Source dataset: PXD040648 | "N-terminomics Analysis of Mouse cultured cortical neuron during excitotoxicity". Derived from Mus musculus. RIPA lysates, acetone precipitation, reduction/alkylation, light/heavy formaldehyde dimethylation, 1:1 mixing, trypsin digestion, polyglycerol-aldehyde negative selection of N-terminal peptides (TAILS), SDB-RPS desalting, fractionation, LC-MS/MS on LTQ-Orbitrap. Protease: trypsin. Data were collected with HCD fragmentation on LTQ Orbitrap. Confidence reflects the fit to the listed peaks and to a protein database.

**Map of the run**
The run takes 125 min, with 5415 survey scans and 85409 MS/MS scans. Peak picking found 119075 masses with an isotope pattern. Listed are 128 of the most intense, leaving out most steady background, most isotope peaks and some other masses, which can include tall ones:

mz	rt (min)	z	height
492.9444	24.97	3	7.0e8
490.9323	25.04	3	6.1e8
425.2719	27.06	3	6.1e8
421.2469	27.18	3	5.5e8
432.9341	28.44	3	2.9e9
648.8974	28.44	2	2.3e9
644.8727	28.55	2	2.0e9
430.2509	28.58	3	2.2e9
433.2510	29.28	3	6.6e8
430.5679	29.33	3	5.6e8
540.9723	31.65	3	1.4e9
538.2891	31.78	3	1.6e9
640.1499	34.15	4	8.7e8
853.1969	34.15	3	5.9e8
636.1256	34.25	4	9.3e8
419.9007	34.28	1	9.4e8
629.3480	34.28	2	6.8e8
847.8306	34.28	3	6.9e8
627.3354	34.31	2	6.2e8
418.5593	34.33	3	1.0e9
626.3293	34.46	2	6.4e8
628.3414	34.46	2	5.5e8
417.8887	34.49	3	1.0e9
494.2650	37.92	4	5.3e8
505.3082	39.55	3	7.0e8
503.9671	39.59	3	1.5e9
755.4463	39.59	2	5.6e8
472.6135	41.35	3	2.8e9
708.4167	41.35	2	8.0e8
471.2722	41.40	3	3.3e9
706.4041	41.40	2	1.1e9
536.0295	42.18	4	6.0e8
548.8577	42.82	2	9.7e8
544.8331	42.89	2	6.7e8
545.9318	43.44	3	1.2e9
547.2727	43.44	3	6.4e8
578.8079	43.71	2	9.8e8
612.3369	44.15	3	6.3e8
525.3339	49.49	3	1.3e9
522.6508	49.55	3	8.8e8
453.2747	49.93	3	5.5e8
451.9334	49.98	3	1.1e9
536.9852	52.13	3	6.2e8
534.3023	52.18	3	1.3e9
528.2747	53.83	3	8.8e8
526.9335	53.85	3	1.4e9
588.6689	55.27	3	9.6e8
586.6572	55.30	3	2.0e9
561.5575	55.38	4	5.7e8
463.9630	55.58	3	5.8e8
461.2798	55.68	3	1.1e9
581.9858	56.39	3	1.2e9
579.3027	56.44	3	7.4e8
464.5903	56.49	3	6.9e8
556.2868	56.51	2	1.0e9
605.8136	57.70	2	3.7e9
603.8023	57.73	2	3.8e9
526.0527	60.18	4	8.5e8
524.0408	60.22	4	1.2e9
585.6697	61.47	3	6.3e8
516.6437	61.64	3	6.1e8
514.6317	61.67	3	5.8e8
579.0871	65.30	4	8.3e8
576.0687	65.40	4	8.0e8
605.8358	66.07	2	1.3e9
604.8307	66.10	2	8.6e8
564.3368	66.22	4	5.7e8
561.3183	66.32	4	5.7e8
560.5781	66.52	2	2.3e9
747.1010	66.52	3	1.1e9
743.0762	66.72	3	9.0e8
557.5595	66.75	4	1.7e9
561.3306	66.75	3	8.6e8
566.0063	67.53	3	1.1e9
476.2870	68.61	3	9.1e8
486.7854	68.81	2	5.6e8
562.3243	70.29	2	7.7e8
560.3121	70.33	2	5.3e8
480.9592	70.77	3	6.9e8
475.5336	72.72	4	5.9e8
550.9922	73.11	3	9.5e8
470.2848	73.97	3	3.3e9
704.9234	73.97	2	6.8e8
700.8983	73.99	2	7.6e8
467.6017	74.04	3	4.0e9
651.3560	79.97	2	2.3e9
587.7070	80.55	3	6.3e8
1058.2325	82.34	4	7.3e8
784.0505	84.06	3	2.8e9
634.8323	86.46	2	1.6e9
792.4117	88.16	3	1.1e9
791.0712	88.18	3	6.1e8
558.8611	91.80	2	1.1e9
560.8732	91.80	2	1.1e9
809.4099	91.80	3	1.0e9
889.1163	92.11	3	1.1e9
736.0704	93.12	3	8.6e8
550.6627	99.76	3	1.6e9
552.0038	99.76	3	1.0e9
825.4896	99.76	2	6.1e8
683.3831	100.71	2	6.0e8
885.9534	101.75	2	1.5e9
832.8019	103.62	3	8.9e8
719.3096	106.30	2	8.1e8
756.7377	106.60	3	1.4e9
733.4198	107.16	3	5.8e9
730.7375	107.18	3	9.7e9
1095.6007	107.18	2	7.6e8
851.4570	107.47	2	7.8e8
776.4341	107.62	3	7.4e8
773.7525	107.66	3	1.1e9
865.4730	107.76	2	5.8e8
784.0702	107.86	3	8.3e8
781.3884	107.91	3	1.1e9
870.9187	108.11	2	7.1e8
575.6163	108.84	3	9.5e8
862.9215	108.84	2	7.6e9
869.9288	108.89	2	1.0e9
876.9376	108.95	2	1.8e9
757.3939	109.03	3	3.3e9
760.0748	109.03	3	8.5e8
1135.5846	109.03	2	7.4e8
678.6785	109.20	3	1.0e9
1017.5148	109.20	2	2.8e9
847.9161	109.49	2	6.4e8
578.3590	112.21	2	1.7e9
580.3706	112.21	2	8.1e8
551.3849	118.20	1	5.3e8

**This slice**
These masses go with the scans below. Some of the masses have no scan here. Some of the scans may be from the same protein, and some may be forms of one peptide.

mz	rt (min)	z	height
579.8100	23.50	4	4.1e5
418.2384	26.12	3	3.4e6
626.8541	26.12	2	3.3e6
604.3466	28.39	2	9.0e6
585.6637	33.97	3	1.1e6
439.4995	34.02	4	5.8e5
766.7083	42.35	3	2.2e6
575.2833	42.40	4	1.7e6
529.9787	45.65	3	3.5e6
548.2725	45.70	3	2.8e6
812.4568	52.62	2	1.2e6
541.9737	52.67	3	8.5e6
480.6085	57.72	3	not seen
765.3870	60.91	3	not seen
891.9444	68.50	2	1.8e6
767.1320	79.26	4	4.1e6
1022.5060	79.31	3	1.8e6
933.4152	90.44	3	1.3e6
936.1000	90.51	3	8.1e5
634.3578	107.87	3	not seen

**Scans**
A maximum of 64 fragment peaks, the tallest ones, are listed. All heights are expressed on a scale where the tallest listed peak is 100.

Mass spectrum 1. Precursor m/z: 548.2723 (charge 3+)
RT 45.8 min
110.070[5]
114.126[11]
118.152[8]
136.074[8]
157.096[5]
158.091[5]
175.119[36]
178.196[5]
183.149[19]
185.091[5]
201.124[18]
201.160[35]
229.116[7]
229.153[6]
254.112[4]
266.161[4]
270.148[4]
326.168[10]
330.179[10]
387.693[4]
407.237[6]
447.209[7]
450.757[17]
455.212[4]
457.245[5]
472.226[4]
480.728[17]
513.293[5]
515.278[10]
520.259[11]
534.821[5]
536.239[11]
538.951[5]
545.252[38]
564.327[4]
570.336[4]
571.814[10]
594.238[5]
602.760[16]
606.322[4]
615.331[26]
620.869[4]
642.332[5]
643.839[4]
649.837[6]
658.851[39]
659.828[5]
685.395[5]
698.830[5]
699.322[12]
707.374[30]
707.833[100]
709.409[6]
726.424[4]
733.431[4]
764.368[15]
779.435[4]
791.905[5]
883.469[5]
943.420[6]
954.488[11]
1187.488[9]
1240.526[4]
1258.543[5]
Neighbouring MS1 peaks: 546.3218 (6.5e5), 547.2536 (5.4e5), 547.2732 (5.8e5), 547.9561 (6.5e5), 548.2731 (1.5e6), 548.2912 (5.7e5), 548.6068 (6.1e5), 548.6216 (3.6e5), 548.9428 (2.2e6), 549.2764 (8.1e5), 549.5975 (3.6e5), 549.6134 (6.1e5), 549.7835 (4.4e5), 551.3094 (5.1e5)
Best hit: (me2)-SIPLDEGEDEAQRR
ID confidence: probable, 90%
Source protein: Cytoplasmic dynein 1 heavy chain 1 (Dync1h1, Q9JHU4)
Matched peaks:
707.833 → y12^2
545.252 → y9^2
175.119 → y1
201.160 → a2
201.124 → int(LD-CO)
480.728 → y8^2
602.760 → y10^2
764.368 → y13^2
699.322 → y12-NH3^2
536.239 → y9-H2O^2
330.179 → y5^2
326.168 → int(PLD)
1187.488 → y10-NH3
229.116 → int(LD)
943.420 → y8-NH3
229.153 → b2
698.830 → y12-H2O^2
642.332 → y5-NH3
513.293 → y4-NH3
594.238 → y10-NH3^2
158.091 → y1-NH3
387.693 → y6^2
455.212 → int(PLDE)

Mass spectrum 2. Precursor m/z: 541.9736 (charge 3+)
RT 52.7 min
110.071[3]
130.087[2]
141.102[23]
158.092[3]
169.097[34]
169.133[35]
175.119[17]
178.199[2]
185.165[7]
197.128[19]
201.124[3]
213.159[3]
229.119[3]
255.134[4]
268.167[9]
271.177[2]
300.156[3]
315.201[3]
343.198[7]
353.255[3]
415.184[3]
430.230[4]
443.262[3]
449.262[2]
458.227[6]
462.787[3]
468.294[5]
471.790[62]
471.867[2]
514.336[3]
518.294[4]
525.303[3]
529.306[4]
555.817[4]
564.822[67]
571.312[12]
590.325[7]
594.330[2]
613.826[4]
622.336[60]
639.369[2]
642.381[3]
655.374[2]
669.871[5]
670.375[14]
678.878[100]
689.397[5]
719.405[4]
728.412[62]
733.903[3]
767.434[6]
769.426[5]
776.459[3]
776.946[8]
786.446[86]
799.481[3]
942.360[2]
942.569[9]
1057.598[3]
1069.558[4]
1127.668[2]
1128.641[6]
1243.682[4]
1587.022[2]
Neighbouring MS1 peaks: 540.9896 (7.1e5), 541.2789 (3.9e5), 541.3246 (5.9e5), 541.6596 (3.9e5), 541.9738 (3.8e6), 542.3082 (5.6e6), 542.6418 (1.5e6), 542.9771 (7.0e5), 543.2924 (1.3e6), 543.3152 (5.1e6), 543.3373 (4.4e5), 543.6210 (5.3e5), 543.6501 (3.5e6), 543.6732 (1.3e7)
Best hit: APVIDADK(me2)PVSSQLR
ID confidence: probable, 90%
Source protein: Cytoplasmic dynein 1 heavy chain 1 (Dync1h1, Q9JHU4)
Matched peaks:
678.878 → y12^2
786.446 → y7
564.822 → y10^2
728.412 → y13^2
471.790 → y8^2
622.336 → y11^2
169.133 → int(PV-CO)
169.097 → b2
141.102 → a2
197.128 → int(PV)
175.119 → y1
942.569 → y8
268.167 → b3
776.946 → y14^2
185.165 → int(VI-CO)
590.325 → y5
343.198 → int(ADK(me2))
458.227 → int(DADK(me2))
1128.641 → y10
669.871 → y12-H2O^2
689.397 → y6
769.426 → y7-NH3
529.306 → y9^2
555.817 → y10-H2O^2
613.826 → y11-NH3^2
518.294 → y14^3
719.405 → y13-H2O^2
1057.598 → y9
213.159 → int(VI)
201.124 → int(ID-CO)
158.092 → y1-NH3
415.184 → int(IDAD)
229.119 → int(ID)
353.255 → int(K(me2)PV)
300.156 → int(IDA)
462.787 → y8-H2O^2
271.177 → y2-NH3

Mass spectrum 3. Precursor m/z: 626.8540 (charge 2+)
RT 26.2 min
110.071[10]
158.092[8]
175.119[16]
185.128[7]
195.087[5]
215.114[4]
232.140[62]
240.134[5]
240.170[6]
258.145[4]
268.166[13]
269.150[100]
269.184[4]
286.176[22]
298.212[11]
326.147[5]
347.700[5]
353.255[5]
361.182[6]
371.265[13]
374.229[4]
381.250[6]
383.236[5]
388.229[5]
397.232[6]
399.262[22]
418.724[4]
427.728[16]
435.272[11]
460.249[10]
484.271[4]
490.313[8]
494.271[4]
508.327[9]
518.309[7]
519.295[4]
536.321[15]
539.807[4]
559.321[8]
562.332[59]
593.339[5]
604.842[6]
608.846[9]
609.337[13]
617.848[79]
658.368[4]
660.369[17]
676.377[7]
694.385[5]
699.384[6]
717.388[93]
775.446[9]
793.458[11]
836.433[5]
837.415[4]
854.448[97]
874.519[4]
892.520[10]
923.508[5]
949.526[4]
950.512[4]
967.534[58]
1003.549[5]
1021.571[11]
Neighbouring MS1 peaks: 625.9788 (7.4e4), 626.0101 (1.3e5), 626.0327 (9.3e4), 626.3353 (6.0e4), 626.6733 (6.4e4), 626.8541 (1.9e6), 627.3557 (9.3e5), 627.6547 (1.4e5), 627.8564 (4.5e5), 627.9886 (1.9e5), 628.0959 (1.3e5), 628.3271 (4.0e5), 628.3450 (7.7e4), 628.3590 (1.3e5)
Best hit: EK(me2)LHGTVVEGR
ID confidence: probable, 90%
Source protein: RNA binding protein fox-1 homolog 2 (Rbfox2, Q8BP71) (or a close relative)
Matched peaks:
269.150 → b2-NH3
854.448 → y8
717.388 → y7
617.848 → parent-H2O^2
232.140 → y2
562.332 → y10^2
967.534 → y9
399.262 → b3
286.176 → b2
660.369 → y6
175.119 → y1
427.728 → y8^2
536.321 → b4
371.265 → a3
268.166 → b2-H2O
793.458 → b7
1021.571 → b9
892.520 → b8
110.071 → immonium H
460.249 → y4
508.327 → a4
775.446 → b7-H2O
158.092 → y1-NH3
559.321 → y5
676.377 → b6-H2O
518.309 → b4-H2O
397.232 → b7^2
361.182 → y3
699.384 → y7-H2O
381.250 → b3-H2O
694.385 → b6
195.087 → int(HG)
836.433 → y8-H2O
388.229 → b7-H2O^2
1003.549 → b9-H2O
240.134 → int(GTV-H2O)
347.700 → b6^2
593.339 → b5
950.512 → y9-NH3
258.145 → int(GTV)
519.295 → b4-NH3
215.114 → y2-NH3
418.724 → y8-H2O^2
949.526 → y9-H2O
484.271 → y9^2
837.415 → y8-NH3
874.519 → b8-H2O

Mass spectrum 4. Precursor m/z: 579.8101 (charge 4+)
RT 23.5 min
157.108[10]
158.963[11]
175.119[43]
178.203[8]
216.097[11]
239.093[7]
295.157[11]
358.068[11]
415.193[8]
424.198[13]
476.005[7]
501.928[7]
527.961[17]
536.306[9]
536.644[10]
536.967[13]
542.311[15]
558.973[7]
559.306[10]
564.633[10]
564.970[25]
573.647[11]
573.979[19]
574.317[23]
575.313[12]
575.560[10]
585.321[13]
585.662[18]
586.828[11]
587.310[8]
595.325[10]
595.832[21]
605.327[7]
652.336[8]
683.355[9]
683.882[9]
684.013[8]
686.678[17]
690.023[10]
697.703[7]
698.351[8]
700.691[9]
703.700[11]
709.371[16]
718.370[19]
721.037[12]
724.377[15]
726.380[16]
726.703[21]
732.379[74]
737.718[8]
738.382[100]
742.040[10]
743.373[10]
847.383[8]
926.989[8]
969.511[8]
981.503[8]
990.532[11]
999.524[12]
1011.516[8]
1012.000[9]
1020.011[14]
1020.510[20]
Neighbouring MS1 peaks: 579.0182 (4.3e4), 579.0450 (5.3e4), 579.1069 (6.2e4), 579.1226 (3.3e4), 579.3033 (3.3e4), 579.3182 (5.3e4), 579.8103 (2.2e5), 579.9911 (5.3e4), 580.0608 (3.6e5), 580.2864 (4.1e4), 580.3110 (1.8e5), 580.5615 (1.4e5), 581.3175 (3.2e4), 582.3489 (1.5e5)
Best hit: unassigned

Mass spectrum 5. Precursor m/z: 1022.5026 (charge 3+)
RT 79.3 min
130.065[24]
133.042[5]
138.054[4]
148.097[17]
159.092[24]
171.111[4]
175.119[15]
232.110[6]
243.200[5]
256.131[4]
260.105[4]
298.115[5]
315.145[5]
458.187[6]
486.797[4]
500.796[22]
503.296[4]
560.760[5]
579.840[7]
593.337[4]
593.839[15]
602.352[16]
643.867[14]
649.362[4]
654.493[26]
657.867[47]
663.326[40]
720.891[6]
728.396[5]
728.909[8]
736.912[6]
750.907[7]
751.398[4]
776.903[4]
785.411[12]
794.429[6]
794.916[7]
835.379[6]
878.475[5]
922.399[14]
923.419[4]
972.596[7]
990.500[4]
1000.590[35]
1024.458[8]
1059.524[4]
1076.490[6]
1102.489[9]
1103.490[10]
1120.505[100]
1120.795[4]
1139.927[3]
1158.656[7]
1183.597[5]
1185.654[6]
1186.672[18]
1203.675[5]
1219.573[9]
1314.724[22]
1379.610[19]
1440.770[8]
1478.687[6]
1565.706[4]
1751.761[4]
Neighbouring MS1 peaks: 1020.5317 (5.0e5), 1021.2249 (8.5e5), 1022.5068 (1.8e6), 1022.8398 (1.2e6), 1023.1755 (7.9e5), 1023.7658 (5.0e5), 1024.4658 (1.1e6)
Best hit: (me2+4)-VK(me2+4)K(me2+4)SDC(cam)GEWQWSVC(cam)VPTSGDC(cam)GLGTR
ID confidence: probable, 90%
Source protein: Pleiotrophin (Ptn, P63089)
Matched peaks:
1120.505 → y11
657.867 → b10^2
663.326 → y6
1000.590 → b8
654.493 → b5
159.092 → immonium W
1314.724 → b10
500.796 → b8^2
1379.610 → y13
1186.672 → b9
175.119 → y1
593.839 → b9^2
922.399 → y9
785.411 → b12-H2O^2
1103.490 → y11-NH3
1219.573 → y12
1102.489 → y11-H2O
1024.458 → y18-H2O^2
972.596 → a8
750.907 → b11^2
232.110 → int(VC(cam)-CO)
835.379 → y8
458.187 → int(PTSGD)
1478.687 → y14
794.429 → b12^2
315.145 → int(WQ)
560.760 → y11^2
133.042 → immonium C(cam)
1751.761 → y16
1565.706 → y15
503.296 → y5
649.362 → b10-NH3^2
260.105 → int(VC(cam))

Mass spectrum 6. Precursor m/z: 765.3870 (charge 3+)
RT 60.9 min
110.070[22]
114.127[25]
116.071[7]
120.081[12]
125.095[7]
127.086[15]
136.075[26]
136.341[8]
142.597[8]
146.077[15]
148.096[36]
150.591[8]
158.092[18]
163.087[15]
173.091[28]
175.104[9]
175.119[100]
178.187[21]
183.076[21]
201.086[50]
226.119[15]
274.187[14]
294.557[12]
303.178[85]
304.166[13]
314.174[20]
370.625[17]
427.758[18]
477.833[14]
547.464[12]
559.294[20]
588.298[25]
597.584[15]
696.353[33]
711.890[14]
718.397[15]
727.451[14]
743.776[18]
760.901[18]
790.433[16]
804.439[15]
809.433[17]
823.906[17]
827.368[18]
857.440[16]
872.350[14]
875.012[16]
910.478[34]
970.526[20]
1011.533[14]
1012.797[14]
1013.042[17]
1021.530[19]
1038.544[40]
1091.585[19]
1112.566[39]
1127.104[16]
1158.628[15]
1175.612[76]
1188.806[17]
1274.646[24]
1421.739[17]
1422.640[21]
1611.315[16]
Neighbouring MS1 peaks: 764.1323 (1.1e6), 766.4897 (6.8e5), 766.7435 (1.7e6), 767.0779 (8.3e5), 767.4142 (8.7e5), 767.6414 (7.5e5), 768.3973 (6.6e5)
Best hit: EAIVNSC(cam)VFVHQTLHQANAR
ID confidence: secure, 99%
Source protein: Cytoplasmic dynein 1 heavy chain 1 (Dync1h1, Q9JHU4)
Matched peaks:
175.119 → y1
1175.612 → y10
201.086 → b2
1038.544 → y9
910.478 → y8
696.353 → y6
173.091 → a2
588.298 → y10^2
110.070 → immonium H
183.076 → b2-H2O
314.174 → b3
559.294 → y5
1021.530 → y9-NH3
760.901 → y13^2
158.092 → y1-NH3
809.433 → y7
1421.739 → y12
120.081 → immonium F

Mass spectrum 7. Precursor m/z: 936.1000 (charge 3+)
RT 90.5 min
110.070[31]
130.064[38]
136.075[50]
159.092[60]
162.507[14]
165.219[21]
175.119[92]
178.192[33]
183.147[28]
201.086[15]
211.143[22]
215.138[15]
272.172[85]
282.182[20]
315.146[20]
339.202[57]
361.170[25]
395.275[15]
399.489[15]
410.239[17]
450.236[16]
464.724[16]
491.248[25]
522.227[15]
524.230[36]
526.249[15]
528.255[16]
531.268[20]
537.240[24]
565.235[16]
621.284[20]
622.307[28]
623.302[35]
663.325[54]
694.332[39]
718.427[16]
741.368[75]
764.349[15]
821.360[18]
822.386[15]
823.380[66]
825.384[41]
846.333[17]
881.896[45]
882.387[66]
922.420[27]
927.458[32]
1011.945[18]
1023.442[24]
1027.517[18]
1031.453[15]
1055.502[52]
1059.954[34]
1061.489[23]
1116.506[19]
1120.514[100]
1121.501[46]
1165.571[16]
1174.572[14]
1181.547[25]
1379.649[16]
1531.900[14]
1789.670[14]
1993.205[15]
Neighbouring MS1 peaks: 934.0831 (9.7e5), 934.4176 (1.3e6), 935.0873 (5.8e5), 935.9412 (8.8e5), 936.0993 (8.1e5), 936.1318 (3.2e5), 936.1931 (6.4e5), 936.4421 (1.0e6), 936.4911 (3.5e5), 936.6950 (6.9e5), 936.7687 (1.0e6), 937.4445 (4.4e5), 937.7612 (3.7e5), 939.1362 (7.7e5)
Best hit: (me2+4)-K(me2+4)SDC(cam)GEWQWSVC(cam)VPTSGDC(cam)GLGTR
ID confidence: uncertain, 40%
Competing matches: other, uncertain, 60%
Source protein: Pleiotrophin (Ptn, P63089), if the peptide is right
Matched peaks:
1120.514 → y11
175.119 → y1
741.368 → b6
159.092 → immonium W
663.325 → y6
1055.502 → b8
927.458 → b7
922.420 → y9
1023.442 → y10
165.219 → a1
1027.517 → a8
528.255 → b8^2
395.275 → b3

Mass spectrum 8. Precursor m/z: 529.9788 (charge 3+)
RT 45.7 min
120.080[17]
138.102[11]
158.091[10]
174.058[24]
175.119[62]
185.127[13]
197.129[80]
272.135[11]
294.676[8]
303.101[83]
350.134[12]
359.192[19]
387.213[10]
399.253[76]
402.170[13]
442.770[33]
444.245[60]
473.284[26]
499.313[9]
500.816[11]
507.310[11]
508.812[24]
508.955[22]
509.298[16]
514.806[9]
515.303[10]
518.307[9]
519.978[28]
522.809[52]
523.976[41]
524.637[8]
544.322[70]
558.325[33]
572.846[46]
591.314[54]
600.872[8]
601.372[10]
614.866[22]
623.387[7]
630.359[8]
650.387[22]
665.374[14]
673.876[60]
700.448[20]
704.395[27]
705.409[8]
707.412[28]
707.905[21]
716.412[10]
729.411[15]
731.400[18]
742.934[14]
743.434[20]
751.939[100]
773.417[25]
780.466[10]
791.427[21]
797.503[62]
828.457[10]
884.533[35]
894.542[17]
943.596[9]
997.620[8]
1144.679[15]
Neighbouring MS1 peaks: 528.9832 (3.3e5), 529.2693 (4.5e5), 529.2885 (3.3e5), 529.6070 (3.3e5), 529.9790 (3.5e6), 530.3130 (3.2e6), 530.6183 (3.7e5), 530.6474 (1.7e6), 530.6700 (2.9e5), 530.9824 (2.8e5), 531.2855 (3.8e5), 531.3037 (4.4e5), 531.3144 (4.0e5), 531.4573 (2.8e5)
Best hit: (me2)-GK(me2)SDFLSPK(me2)AIANR
ID confidence: probable, 90%
Source protein: DNA/RNA-binding protein KIN17 (Kin, Q8K339)
Matched peaks:
751.939 → y13^2
399.253 → y7^2
544.322 → y5
797.503 → y7
175.119 → y1
444.245 → b4
673.876 → y12^2
591.314 → b5
522.809 → b9^2
572.846 → y10^2
523.976 → parent-H2O^3
884.533 → y8
558.325 → b10^2
442.770 → y8^2
707.412 → b13^2
704.395 → b6
473.284 → y4
773.417 → b7-H2O
614.866 → b11^2
650.387 → b12^2
791.427 → b7
700.448 → y6
743.434 → y13-H2O^2 13C
359.192 → int(K(me2)SD)
120.080 → immonium F
1144.679 → y10
742.934 → y13-H2O^2
185.127 → int(AI)
350.134 → int(SDF)
272.135 → y2-NH3
158.091 → y1-NH3
387.213 → b7-H2O^2
780.466 → y7-NH3
499.313 → y9^2
630.359 → y11^2
997.620 → y9
623.387 → int(PK(me2)AIAN)

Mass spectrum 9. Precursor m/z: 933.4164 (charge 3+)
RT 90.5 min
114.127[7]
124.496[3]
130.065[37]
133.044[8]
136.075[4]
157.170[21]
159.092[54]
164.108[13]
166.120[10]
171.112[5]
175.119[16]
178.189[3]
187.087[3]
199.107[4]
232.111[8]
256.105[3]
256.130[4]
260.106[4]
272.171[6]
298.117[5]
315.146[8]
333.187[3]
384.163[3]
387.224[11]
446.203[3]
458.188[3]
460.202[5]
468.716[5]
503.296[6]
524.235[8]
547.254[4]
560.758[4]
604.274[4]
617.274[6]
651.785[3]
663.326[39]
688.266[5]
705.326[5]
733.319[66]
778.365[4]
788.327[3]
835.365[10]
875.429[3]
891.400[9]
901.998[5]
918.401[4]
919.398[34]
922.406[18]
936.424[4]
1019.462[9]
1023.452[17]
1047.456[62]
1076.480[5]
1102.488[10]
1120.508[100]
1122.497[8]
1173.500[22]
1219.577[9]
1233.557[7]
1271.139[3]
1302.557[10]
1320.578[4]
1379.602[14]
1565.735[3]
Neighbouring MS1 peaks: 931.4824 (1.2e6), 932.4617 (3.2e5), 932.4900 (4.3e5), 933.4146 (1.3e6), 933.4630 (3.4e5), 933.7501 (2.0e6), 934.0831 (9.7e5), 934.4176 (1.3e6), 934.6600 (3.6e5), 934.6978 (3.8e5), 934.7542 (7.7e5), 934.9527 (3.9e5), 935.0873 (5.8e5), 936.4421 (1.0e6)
Compared with scan 5, the neutral mass is about 267.26 Da lighter. Shared peaks include that scan's y5, y6, y8, y9, y11, y11^2, y12 and y13. Moved by the same mass, divided by the ion's charge: that scan's b5 to 387.224 (b3 here), b8 to 733.319 (b6 here), b9 to 919.398 (b7 here), b9^2 to 460.202 (b7^2 here), b10 to 1047.456 (b8 here).
Best hit: (me2)-K(me2)SDC(cam)GEWQWSVC(cam)VPTSGDC(cam)GLGTR
ID confidence: probable, 90%
Source protein: Pleiotrophin (Ptn, P63089)
Matched peaks:
1120.508 → y11
733.319 → b6
1047.456 → b8
159.092 → immonium W
663.326 → y6
919.398 → b7
157.170 → a1
922.406 → y9
1023.452 → y10
175.119 → y1
1379.602 → y13
387.224 → b3
1302.557 → b10-H2O
1102.488 → y11-H2O
835.365 → y8
1219.577 → y12
891.400 → a7
1019.462 → a8
232.111 → int(VC(cam)-CO)
133.044 → immonium C(cam)
315.146 → int(WQ)
524.235 → b8^2
1233.557 → b9
617.274 → b9^2
503.296 → y5
705.326 → a6
460.202 → b7^2
171.112 → int(GL)
560.758 → y11^2
1320.578 → b10
604.274 → b5
260.106 → int(VC(cam))
199.107 → int(PT)
547.254 → b4
778.365 → y7
333.187 → y3
651.785 → b10-H2O^2
458.188 → int(PTSGD)

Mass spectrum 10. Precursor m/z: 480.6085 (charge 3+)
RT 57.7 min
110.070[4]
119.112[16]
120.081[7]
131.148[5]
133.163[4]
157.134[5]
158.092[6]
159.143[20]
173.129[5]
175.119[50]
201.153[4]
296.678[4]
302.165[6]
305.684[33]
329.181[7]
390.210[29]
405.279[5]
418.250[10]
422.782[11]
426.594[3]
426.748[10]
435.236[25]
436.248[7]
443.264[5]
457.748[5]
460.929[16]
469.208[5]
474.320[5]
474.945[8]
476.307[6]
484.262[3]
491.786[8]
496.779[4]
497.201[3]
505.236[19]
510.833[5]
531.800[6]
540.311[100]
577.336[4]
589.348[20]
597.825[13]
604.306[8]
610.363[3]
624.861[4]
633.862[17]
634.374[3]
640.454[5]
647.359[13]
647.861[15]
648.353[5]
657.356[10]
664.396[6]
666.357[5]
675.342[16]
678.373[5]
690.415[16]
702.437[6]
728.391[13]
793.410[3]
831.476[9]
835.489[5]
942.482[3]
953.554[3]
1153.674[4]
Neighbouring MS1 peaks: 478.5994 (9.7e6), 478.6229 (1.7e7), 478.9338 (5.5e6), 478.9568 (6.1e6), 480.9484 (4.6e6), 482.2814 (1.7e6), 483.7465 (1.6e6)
Best hit: (me2+4)-NVDPFK(me2+4)AVDTNR
ID confidence: probable, 90%
Source protein: Plexin domain-containing protein 2 (Plxdc2, Q9DC11)
Matched peaks:
540.311 → y9^2
175.119 → y1
390.210 → y3
505.236 → y4
690.415 → int(PFK(me2+4)AVD)
119.112 → a1
675.342 → y6
647.861 → y11^2 13C
597.825 → y10^2
647.359 → y11^2
418.250 → y7^2
491.786 → y8^2
604.306 → y5
120.081 → immonium F
531.800 → y9-NH3^2
158.092 → y1-NH3
835.489 → y7
405.279 → int(PFK(me2+4))

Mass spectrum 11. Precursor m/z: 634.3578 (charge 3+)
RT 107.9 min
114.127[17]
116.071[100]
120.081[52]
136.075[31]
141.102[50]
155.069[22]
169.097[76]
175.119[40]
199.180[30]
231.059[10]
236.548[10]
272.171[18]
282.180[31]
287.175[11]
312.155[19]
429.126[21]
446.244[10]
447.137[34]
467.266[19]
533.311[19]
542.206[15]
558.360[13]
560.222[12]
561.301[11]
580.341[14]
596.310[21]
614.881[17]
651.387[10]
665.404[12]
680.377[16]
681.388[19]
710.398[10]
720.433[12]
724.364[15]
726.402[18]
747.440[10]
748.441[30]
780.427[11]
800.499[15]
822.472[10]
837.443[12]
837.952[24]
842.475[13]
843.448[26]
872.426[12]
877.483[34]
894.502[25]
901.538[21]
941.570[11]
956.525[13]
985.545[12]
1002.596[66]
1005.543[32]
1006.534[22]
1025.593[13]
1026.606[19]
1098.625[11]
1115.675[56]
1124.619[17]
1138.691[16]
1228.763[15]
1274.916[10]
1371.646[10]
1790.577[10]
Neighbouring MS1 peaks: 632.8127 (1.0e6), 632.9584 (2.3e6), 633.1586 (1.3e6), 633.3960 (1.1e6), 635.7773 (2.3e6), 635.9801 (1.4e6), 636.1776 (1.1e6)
Best hit: ILDDDTIITTLENLK(me2)R
ID confidence: favoured, 80%
Competing matches: other, outside chance, 20%
Source protein: Cytoplasmic dynein 1 heavy chain 1 (Dync1h1, Q9JHU4), if the peptide is right
Matched peaks:
1002.596 → y8
1115.675 → y9
175.119 → y1
447.137 → int(DDDT)
199.180 → a2
894.502 → y15^2
837.952 → y14^2
901.538 → y7
614.881 → y10^2
800.499 → y6
1228.763 → y10
665.404 → y11^2
780.427 → y13^2

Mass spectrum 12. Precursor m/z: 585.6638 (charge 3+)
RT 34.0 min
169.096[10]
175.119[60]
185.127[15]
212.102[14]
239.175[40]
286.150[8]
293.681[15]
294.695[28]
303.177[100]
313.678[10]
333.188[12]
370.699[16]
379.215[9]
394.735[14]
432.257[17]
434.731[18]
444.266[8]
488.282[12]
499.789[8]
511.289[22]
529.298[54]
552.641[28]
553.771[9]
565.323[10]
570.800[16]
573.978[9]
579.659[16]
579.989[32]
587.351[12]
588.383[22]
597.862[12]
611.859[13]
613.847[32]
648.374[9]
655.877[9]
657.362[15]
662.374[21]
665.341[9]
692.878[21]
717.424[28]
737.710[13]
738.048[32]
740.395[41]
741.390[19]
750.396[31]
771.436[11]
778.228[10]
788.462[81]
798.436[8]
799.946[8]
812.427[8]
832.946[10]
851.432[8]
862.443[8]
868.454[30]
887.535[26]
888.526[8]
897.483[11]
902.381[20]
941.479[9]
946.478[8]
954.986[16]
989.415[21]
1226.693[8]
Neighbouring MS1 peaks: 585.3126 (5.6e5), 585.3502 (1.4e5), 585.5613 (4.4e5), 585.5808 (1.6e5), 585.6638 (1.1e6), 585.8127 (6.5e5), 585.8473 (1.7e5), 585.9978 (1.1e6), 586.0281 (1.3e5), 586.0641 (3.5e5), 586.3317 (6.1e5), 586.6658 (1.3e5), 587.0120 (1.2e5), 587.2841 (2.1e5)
Best hit: VK(me2)DASPNQVAEK(me2)VASR
ID confidence: probable, 90%
Source protein: ER membrane protein complex subunit 8 (Emc8, O70378)
Matched peaks:
788.462 → y7
175.119 → y1
529.298 → b5
740.395 → b7
239.175 → b2-NH3
579.989 → parent-NH3^3
613.847 → y11^2
750.396 → y14^2
868.454 → b8
294.695 → y5^2
552.641 → y15^3
717.424 → y6
887.535 → y8
588.383 → y5
511.289 → b5-H2O
692.878 → y13^2
662.374 → b12^2
741.390 → y14-H2O^2
434.731 → b8^2
432.257 → y4
579.659 → parent-H2O^3
370.699 → b7^2
657.362 → y12^2
394.735 → y7^2
212.102 → int(PN)
333.188 → y3
771.436 → y7-NH3
565.323 → y10^2
313.678 → b6^2
1226.693 → y11
499.789 → y9-NH3^2
444.266 → y8^2
851.432 → b8-NH3

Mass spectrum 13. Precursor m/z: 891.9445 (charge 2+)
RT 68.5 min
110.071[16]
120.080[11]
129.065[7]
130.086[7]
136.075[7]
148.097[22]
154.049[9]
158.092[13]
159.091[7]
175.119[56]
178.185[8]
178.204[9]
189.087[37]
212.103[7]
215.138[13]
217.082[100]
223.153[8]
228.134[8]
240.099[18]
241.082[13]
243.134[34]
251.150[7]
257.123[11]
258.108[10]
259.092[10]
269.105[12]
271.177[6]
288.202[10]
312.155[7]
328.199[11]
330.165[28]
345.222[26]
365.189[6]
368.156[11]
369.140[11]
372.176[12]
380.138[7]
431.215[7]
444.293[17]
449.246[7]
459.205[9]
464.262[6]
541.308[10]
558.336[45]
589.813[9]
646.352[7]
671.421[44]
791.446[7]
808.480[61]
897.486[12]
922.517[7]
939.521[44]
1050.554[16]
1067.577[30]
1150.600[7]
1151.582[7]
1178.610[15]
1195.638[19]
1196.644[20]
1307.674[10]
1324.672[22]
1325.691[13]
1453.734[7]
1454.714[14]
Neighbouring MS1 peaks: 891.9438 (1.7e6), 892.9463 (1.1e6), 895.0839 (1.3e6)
Best hit: SELEEQQMHLNVGLR
ID confidence: secure, 99%
Source protein: Cytoplasmic dynein 1 heavy chain 1 (Dync1h1, Q9JHU4)
Matched peaks:
217.082 → b2
808.480 → y7
175.119 → y1
558.336 → y5
671.421 → y6
939.521 → y8
189.087 → a2
243.134 → int(EL)
1067.577 → y9
330.165 → b3
345.222 → y3
1324.672 → y11
1196.644 → y10 13C
1195.638 → y10
240.099 → int(EQ-H2O)
444.293 → y4
110.071 → immonium H
1050.554 → y9-NH3
1178.610 → y10-NH3
158.092 → y1-NH3
241.082 → int(EE-H2O)
215.138 → int(EL-CO)
269.105 → int(MH)
372.176 → int(ELE)
257.123 → int(QQ)
328.199 → y3-NH3
541.308 → y5-NH3
288.202 → y2
258.108 → int(EQ)
259.092 → int(EE)
589.813 → y10-NH3^2
459.205 → b4
223.153 → int(HL-CO)
228.134 → int(LN)
251.150 → int(HL)
431.215 → a4
1453.734 → y12
791.446 → y7-NH3
312.155 → b3-H2O
464.262 → int(HLNV)
271.177 → y2-NH3

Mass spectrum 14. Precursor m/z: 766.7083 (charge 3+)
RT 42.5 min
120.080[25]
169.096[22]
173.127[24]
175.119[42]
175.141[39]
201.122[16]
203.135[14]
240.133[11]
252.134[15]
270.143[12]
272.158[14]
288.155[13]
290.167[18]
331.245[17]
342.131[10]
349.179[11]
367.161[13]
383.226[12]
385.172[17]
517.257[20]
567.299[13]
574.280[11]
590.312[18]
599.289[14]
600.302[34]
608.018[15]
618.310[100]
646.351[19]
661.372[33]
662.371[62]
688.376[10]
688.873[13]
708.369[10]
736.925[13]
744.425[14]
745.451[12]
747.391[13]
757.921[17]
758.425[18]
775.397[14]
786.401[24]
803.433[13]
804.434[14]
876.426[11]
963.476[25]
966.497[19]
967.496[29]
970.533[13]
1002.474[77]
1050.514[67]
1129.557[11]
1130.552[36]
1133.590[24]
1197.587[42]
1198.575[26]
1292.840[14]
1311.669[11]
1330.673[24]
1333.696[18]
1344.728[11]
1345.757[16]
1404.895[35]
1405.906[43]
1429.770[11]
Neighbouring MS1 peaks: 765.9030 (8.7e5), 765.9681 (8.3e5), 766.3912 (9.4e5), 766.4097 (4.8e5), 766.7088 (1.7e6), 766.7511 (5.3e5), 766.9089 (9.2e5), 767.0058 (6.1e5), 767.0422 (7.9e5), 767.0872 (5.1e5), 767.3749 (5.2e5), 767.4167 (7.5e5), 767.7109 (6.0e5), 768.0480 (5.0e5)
Best hit: K(me2)GSSETPATDVFSSTEEGEK(me2)R
ID confidence: probable, 85%
Competing matches: other, outside chance, 15%
Source protein: 26S proteasome non-ATPase regulatory subunit 12 (Psmd12, Q9D8W5)
Matched peaks:
618.310 → b6
1002.474 → b10
1050.514 → y9
1197.587 → y10
175.119 → y1
600.302 → b6-H2O
120.080 → immonium F
963.476 → y8
786.401 → b8
517.257 → b5
646.351 → y5
590.312 → a6
385.172 → int(PATD)
331.245 → y2
252.134 → int(TPA-H2O)
599.289 → y10^2
775.397 → y6
270.143 → int(TPA)
349.179 → b7-H2O^2
876.426 → y7

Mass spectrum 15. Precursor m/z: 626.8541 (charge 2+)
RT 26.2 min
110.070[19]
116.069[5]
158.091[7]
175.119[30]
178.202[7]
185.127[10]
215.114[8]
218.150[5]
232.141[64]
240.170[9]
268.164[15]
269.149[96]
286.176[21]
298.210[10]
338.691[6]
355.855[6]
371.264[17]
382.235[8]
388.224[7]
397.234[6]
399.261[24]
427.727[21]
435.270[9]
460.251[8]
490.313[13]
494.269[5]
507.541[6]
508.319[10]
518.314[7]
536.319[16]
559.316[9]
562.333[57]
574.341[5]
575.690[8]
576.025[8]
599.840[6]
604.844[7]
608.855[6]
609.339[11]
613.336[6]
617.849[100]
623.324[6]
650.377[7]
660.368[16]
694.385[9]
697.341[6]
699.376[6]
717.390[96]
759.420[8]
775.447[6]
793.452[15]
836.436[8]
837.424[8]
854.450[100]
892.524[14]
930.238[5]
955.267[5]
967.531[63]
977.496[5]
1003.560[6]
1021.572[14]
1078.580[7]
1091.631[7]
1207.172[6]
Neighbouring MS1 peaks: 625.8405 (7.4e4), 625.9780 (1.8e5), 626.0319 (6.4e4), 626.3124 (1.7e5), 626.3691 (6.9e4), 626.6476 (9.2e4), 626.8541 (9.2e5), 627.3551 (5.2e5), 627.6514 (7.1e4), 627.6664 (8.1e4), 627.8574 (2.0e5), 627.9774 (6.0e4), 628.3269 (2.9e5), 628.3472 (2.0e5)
The same precursor as scan 3 and at about the same time. Recurring here: scan 3's y4, y5, y6, y7, y8, y8^2, y9 and y10^2.
Best hit: EK(me2)LHGTVVEGR
ID confidence: probable, 90%
Source protein: RNA binding protein fox-1 homolog 2 (Rbfox2, Q8BP71) (or a close relative)
Matched peaks:
854.450 → y8
617.849 → parent-H2O^2
717.390 → y7
269.149 → b2-NH3
232.141 → y2
967.531 → y9
562.333 → y10^2
175.119 → y1
399.261 → b3
286.176 → b2
427.727 → y8^2
110.070 → immonium H
371.264 → a3
536.319 → b4
660.368 → y6
793.452 → b7
268.164 → b2-H2O
1021.572 → b9
892.524 → b8
559.316 → y5
694.385 → b6
460.251 → y4
836.436 → y8-H2O
215.114 → y2-NH3
837.424 → y8-NH3
382.235 → b3-NH3
1078.580 → b10
518.314 → b4-H2O
158.091 → y1-NH3
388.224 → b7-H2O^2
775.447 → b7-H2O
1003.560 → b9-H2O
397.234 → b7^2
338.691 → b6-H2O^2
699.376 → y7-H2O

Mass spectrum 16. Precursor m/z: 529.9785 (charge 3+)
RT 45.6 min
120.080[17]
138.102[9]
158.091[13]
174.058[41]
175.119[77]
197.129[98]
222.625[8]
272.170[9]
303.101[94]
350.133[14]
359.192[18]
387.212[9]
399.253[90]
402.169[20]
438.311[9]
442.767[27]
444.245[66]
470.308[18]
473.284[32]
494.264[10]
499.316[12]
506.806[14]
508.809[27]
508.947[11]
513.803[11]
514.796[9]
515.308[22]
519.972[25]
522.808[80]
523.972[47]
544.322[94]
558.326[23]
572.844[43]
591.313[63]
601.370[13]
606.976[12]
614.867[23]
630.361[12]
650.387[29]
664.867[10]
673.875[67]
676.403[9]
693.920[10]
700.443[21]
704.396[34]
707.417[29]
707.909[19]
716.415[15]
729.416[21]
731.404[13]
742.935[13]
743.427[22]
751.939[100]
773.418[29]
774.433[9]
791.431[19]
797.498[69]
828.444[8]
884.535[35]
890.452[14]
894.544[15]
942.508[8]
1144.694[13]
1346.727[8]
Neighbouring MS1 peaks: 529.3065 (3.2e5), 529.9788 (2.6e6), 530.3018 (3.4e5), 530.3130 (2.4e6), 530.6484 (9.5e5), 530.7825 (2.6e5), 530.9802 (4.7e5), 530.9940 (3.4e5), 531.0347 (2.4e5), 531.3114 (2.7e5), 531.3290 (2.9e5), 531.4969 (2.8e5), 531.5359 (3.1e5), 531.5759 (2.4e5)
The same precursor as scan 8 and at about the same time. Recurring here: that scan's y8, y8^2, y9^2, y10, y10^2, y11^2, y12^2 and y13^2.
Best hit: (me2)-GK(me2)SDFLSPK(me2)AIANR
ID confidence: probable, 90%
Source protein: DNA/RNA-binding protein KIN17 (Kin, Q8K339)
Matched peaks:
751.939 → y13^2
544.322 → y5
399.253 → y7^2
522.808 → b9^2
175.119 → y1
797.498 → y7
673.875 → y12^2
444.245 → b4
591.313 → b5
523.972 → parent-H2O^3
572.844 → y10^2
884.535 → y8
704.396 → b6
473.284 → y4
773.418 → b7-H2O
650.387 → b12^2
707.417 → b13^2
442.767 → y8^2
558.326 → b10^2
614.867 → b11^2
743.427 → y13-NH3^2
700.443 → y6
791.431 → b7
359.192 → int(K(me2)SD)
120.080 → immonium F
350.133 → int(SDF)
742.935 → y13-H2O^2
158.091 → y1-NH3
1144.694 → y10
630.361 → y11^2
499.316 → y9^2
513.803 → b9-H2O^2
664.867 → y12-H2O^2
387.212 → b7-H2O^2
676.403 → a6
1346.727 → y12
222.625 → b4^2

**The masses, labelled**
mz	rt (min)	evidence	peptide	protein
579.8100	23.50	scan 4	unknown	-
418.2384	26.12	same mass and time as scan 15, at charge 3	EK(me2)LHGTVVEGR	Rbfox2 (or a close relative)
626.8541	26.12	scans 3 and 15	EK(me2)LHGTVVEGR	Rbfox2 (or a close relative)
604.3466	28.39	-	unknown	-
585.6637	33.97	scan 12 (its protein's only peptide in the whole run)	VK(me2)DASPNQVAEK(me2)VASR	Emc8 (rests on one peptide)
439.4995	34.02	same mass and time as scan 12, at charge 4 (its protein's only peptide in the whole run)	VK(me2)DASPNQVAEK(me2)VASR	Emc8 (rests on one peptide)
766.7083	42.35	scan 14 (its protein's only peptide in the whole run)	K(me2)GSSETPATDVFSSTEEGEK(me2)R	Psmd12 (rests on one peptide)
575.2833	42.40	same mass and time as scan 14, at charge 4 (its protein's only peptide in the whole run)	K(me2)GSSETPATDVFSSTEEGEK(me2)R	Psmd12 (rests on one peptide)
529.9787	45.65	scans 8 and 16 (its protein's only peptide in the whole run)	(me2)-GK(me2)SDFLSPK(me2)AIANR	Kin (rests on one peptide)
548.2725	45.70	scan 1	(me2)-SIPLDEGEDEAQRR	Dync1h1
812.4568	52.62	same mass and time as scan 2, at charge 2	APVIDADK(me2)PVSSQLR	Dync1h1
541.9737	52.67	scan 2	APVIDADK(me2)PVSSQLR	Dync1h1
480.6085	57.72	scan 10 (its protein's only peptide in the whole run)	(me2+4)-NVDPFK(me2+4)AVDTNR	Plxdc2 (rests on one peptide)
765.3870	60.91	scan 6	EAIVNSC(cam)VFVHQTLHQANAR	Dync1h1
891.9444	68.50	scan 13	SELEEQQMHLNVGLR	Dync1h1
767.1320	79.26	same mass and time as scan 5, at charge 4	(me2+4)-VK(me2+4)K(me2+4)SDC(cam)GEWQWSVC(cam)VPTSGDC(cam)GLGTR	Ptn
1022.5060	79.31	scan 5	(me2+4)-VK(me2+4)K(me2+4)SDC(cam)GEWQWSVC(cam)VPTSGDC(cam)GLGTR	Ptn
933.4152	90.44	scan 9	(me2)-K(me2)SDC(cam)GEWQWSVC(cam)VPTSGDC(cam)GLGTR	Ptn
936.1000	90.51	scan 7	(me2+4)-K(me2+4)SDC(cam)GEWQWSVC(cam)VPTSGDC(cam)GLGTR (only a guess)	Ptn, if the peptide is right
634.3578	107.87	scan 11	ILDDDTIITTLENLK(me2)R (uncertain)	Dync1h1, if the peptide is right

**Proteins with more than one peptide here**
- Scans 1, 2, 6 and 13: 4 peptides of Cytoplasmic dynein 1 heavy chain 1 (Dync1h1, Q9JHU4). These scans cover residues 120-134, 2382-2395, 3139-3158 and 3190-3204 of its 4644 residues. Scan 11 may belong here too.
- Scans 5 and 9: 2 peptides of Pleiotrophin (Ptn, P63089). These scans cover residues 42-67 of its 168 residues. Scan 7 may belong here too.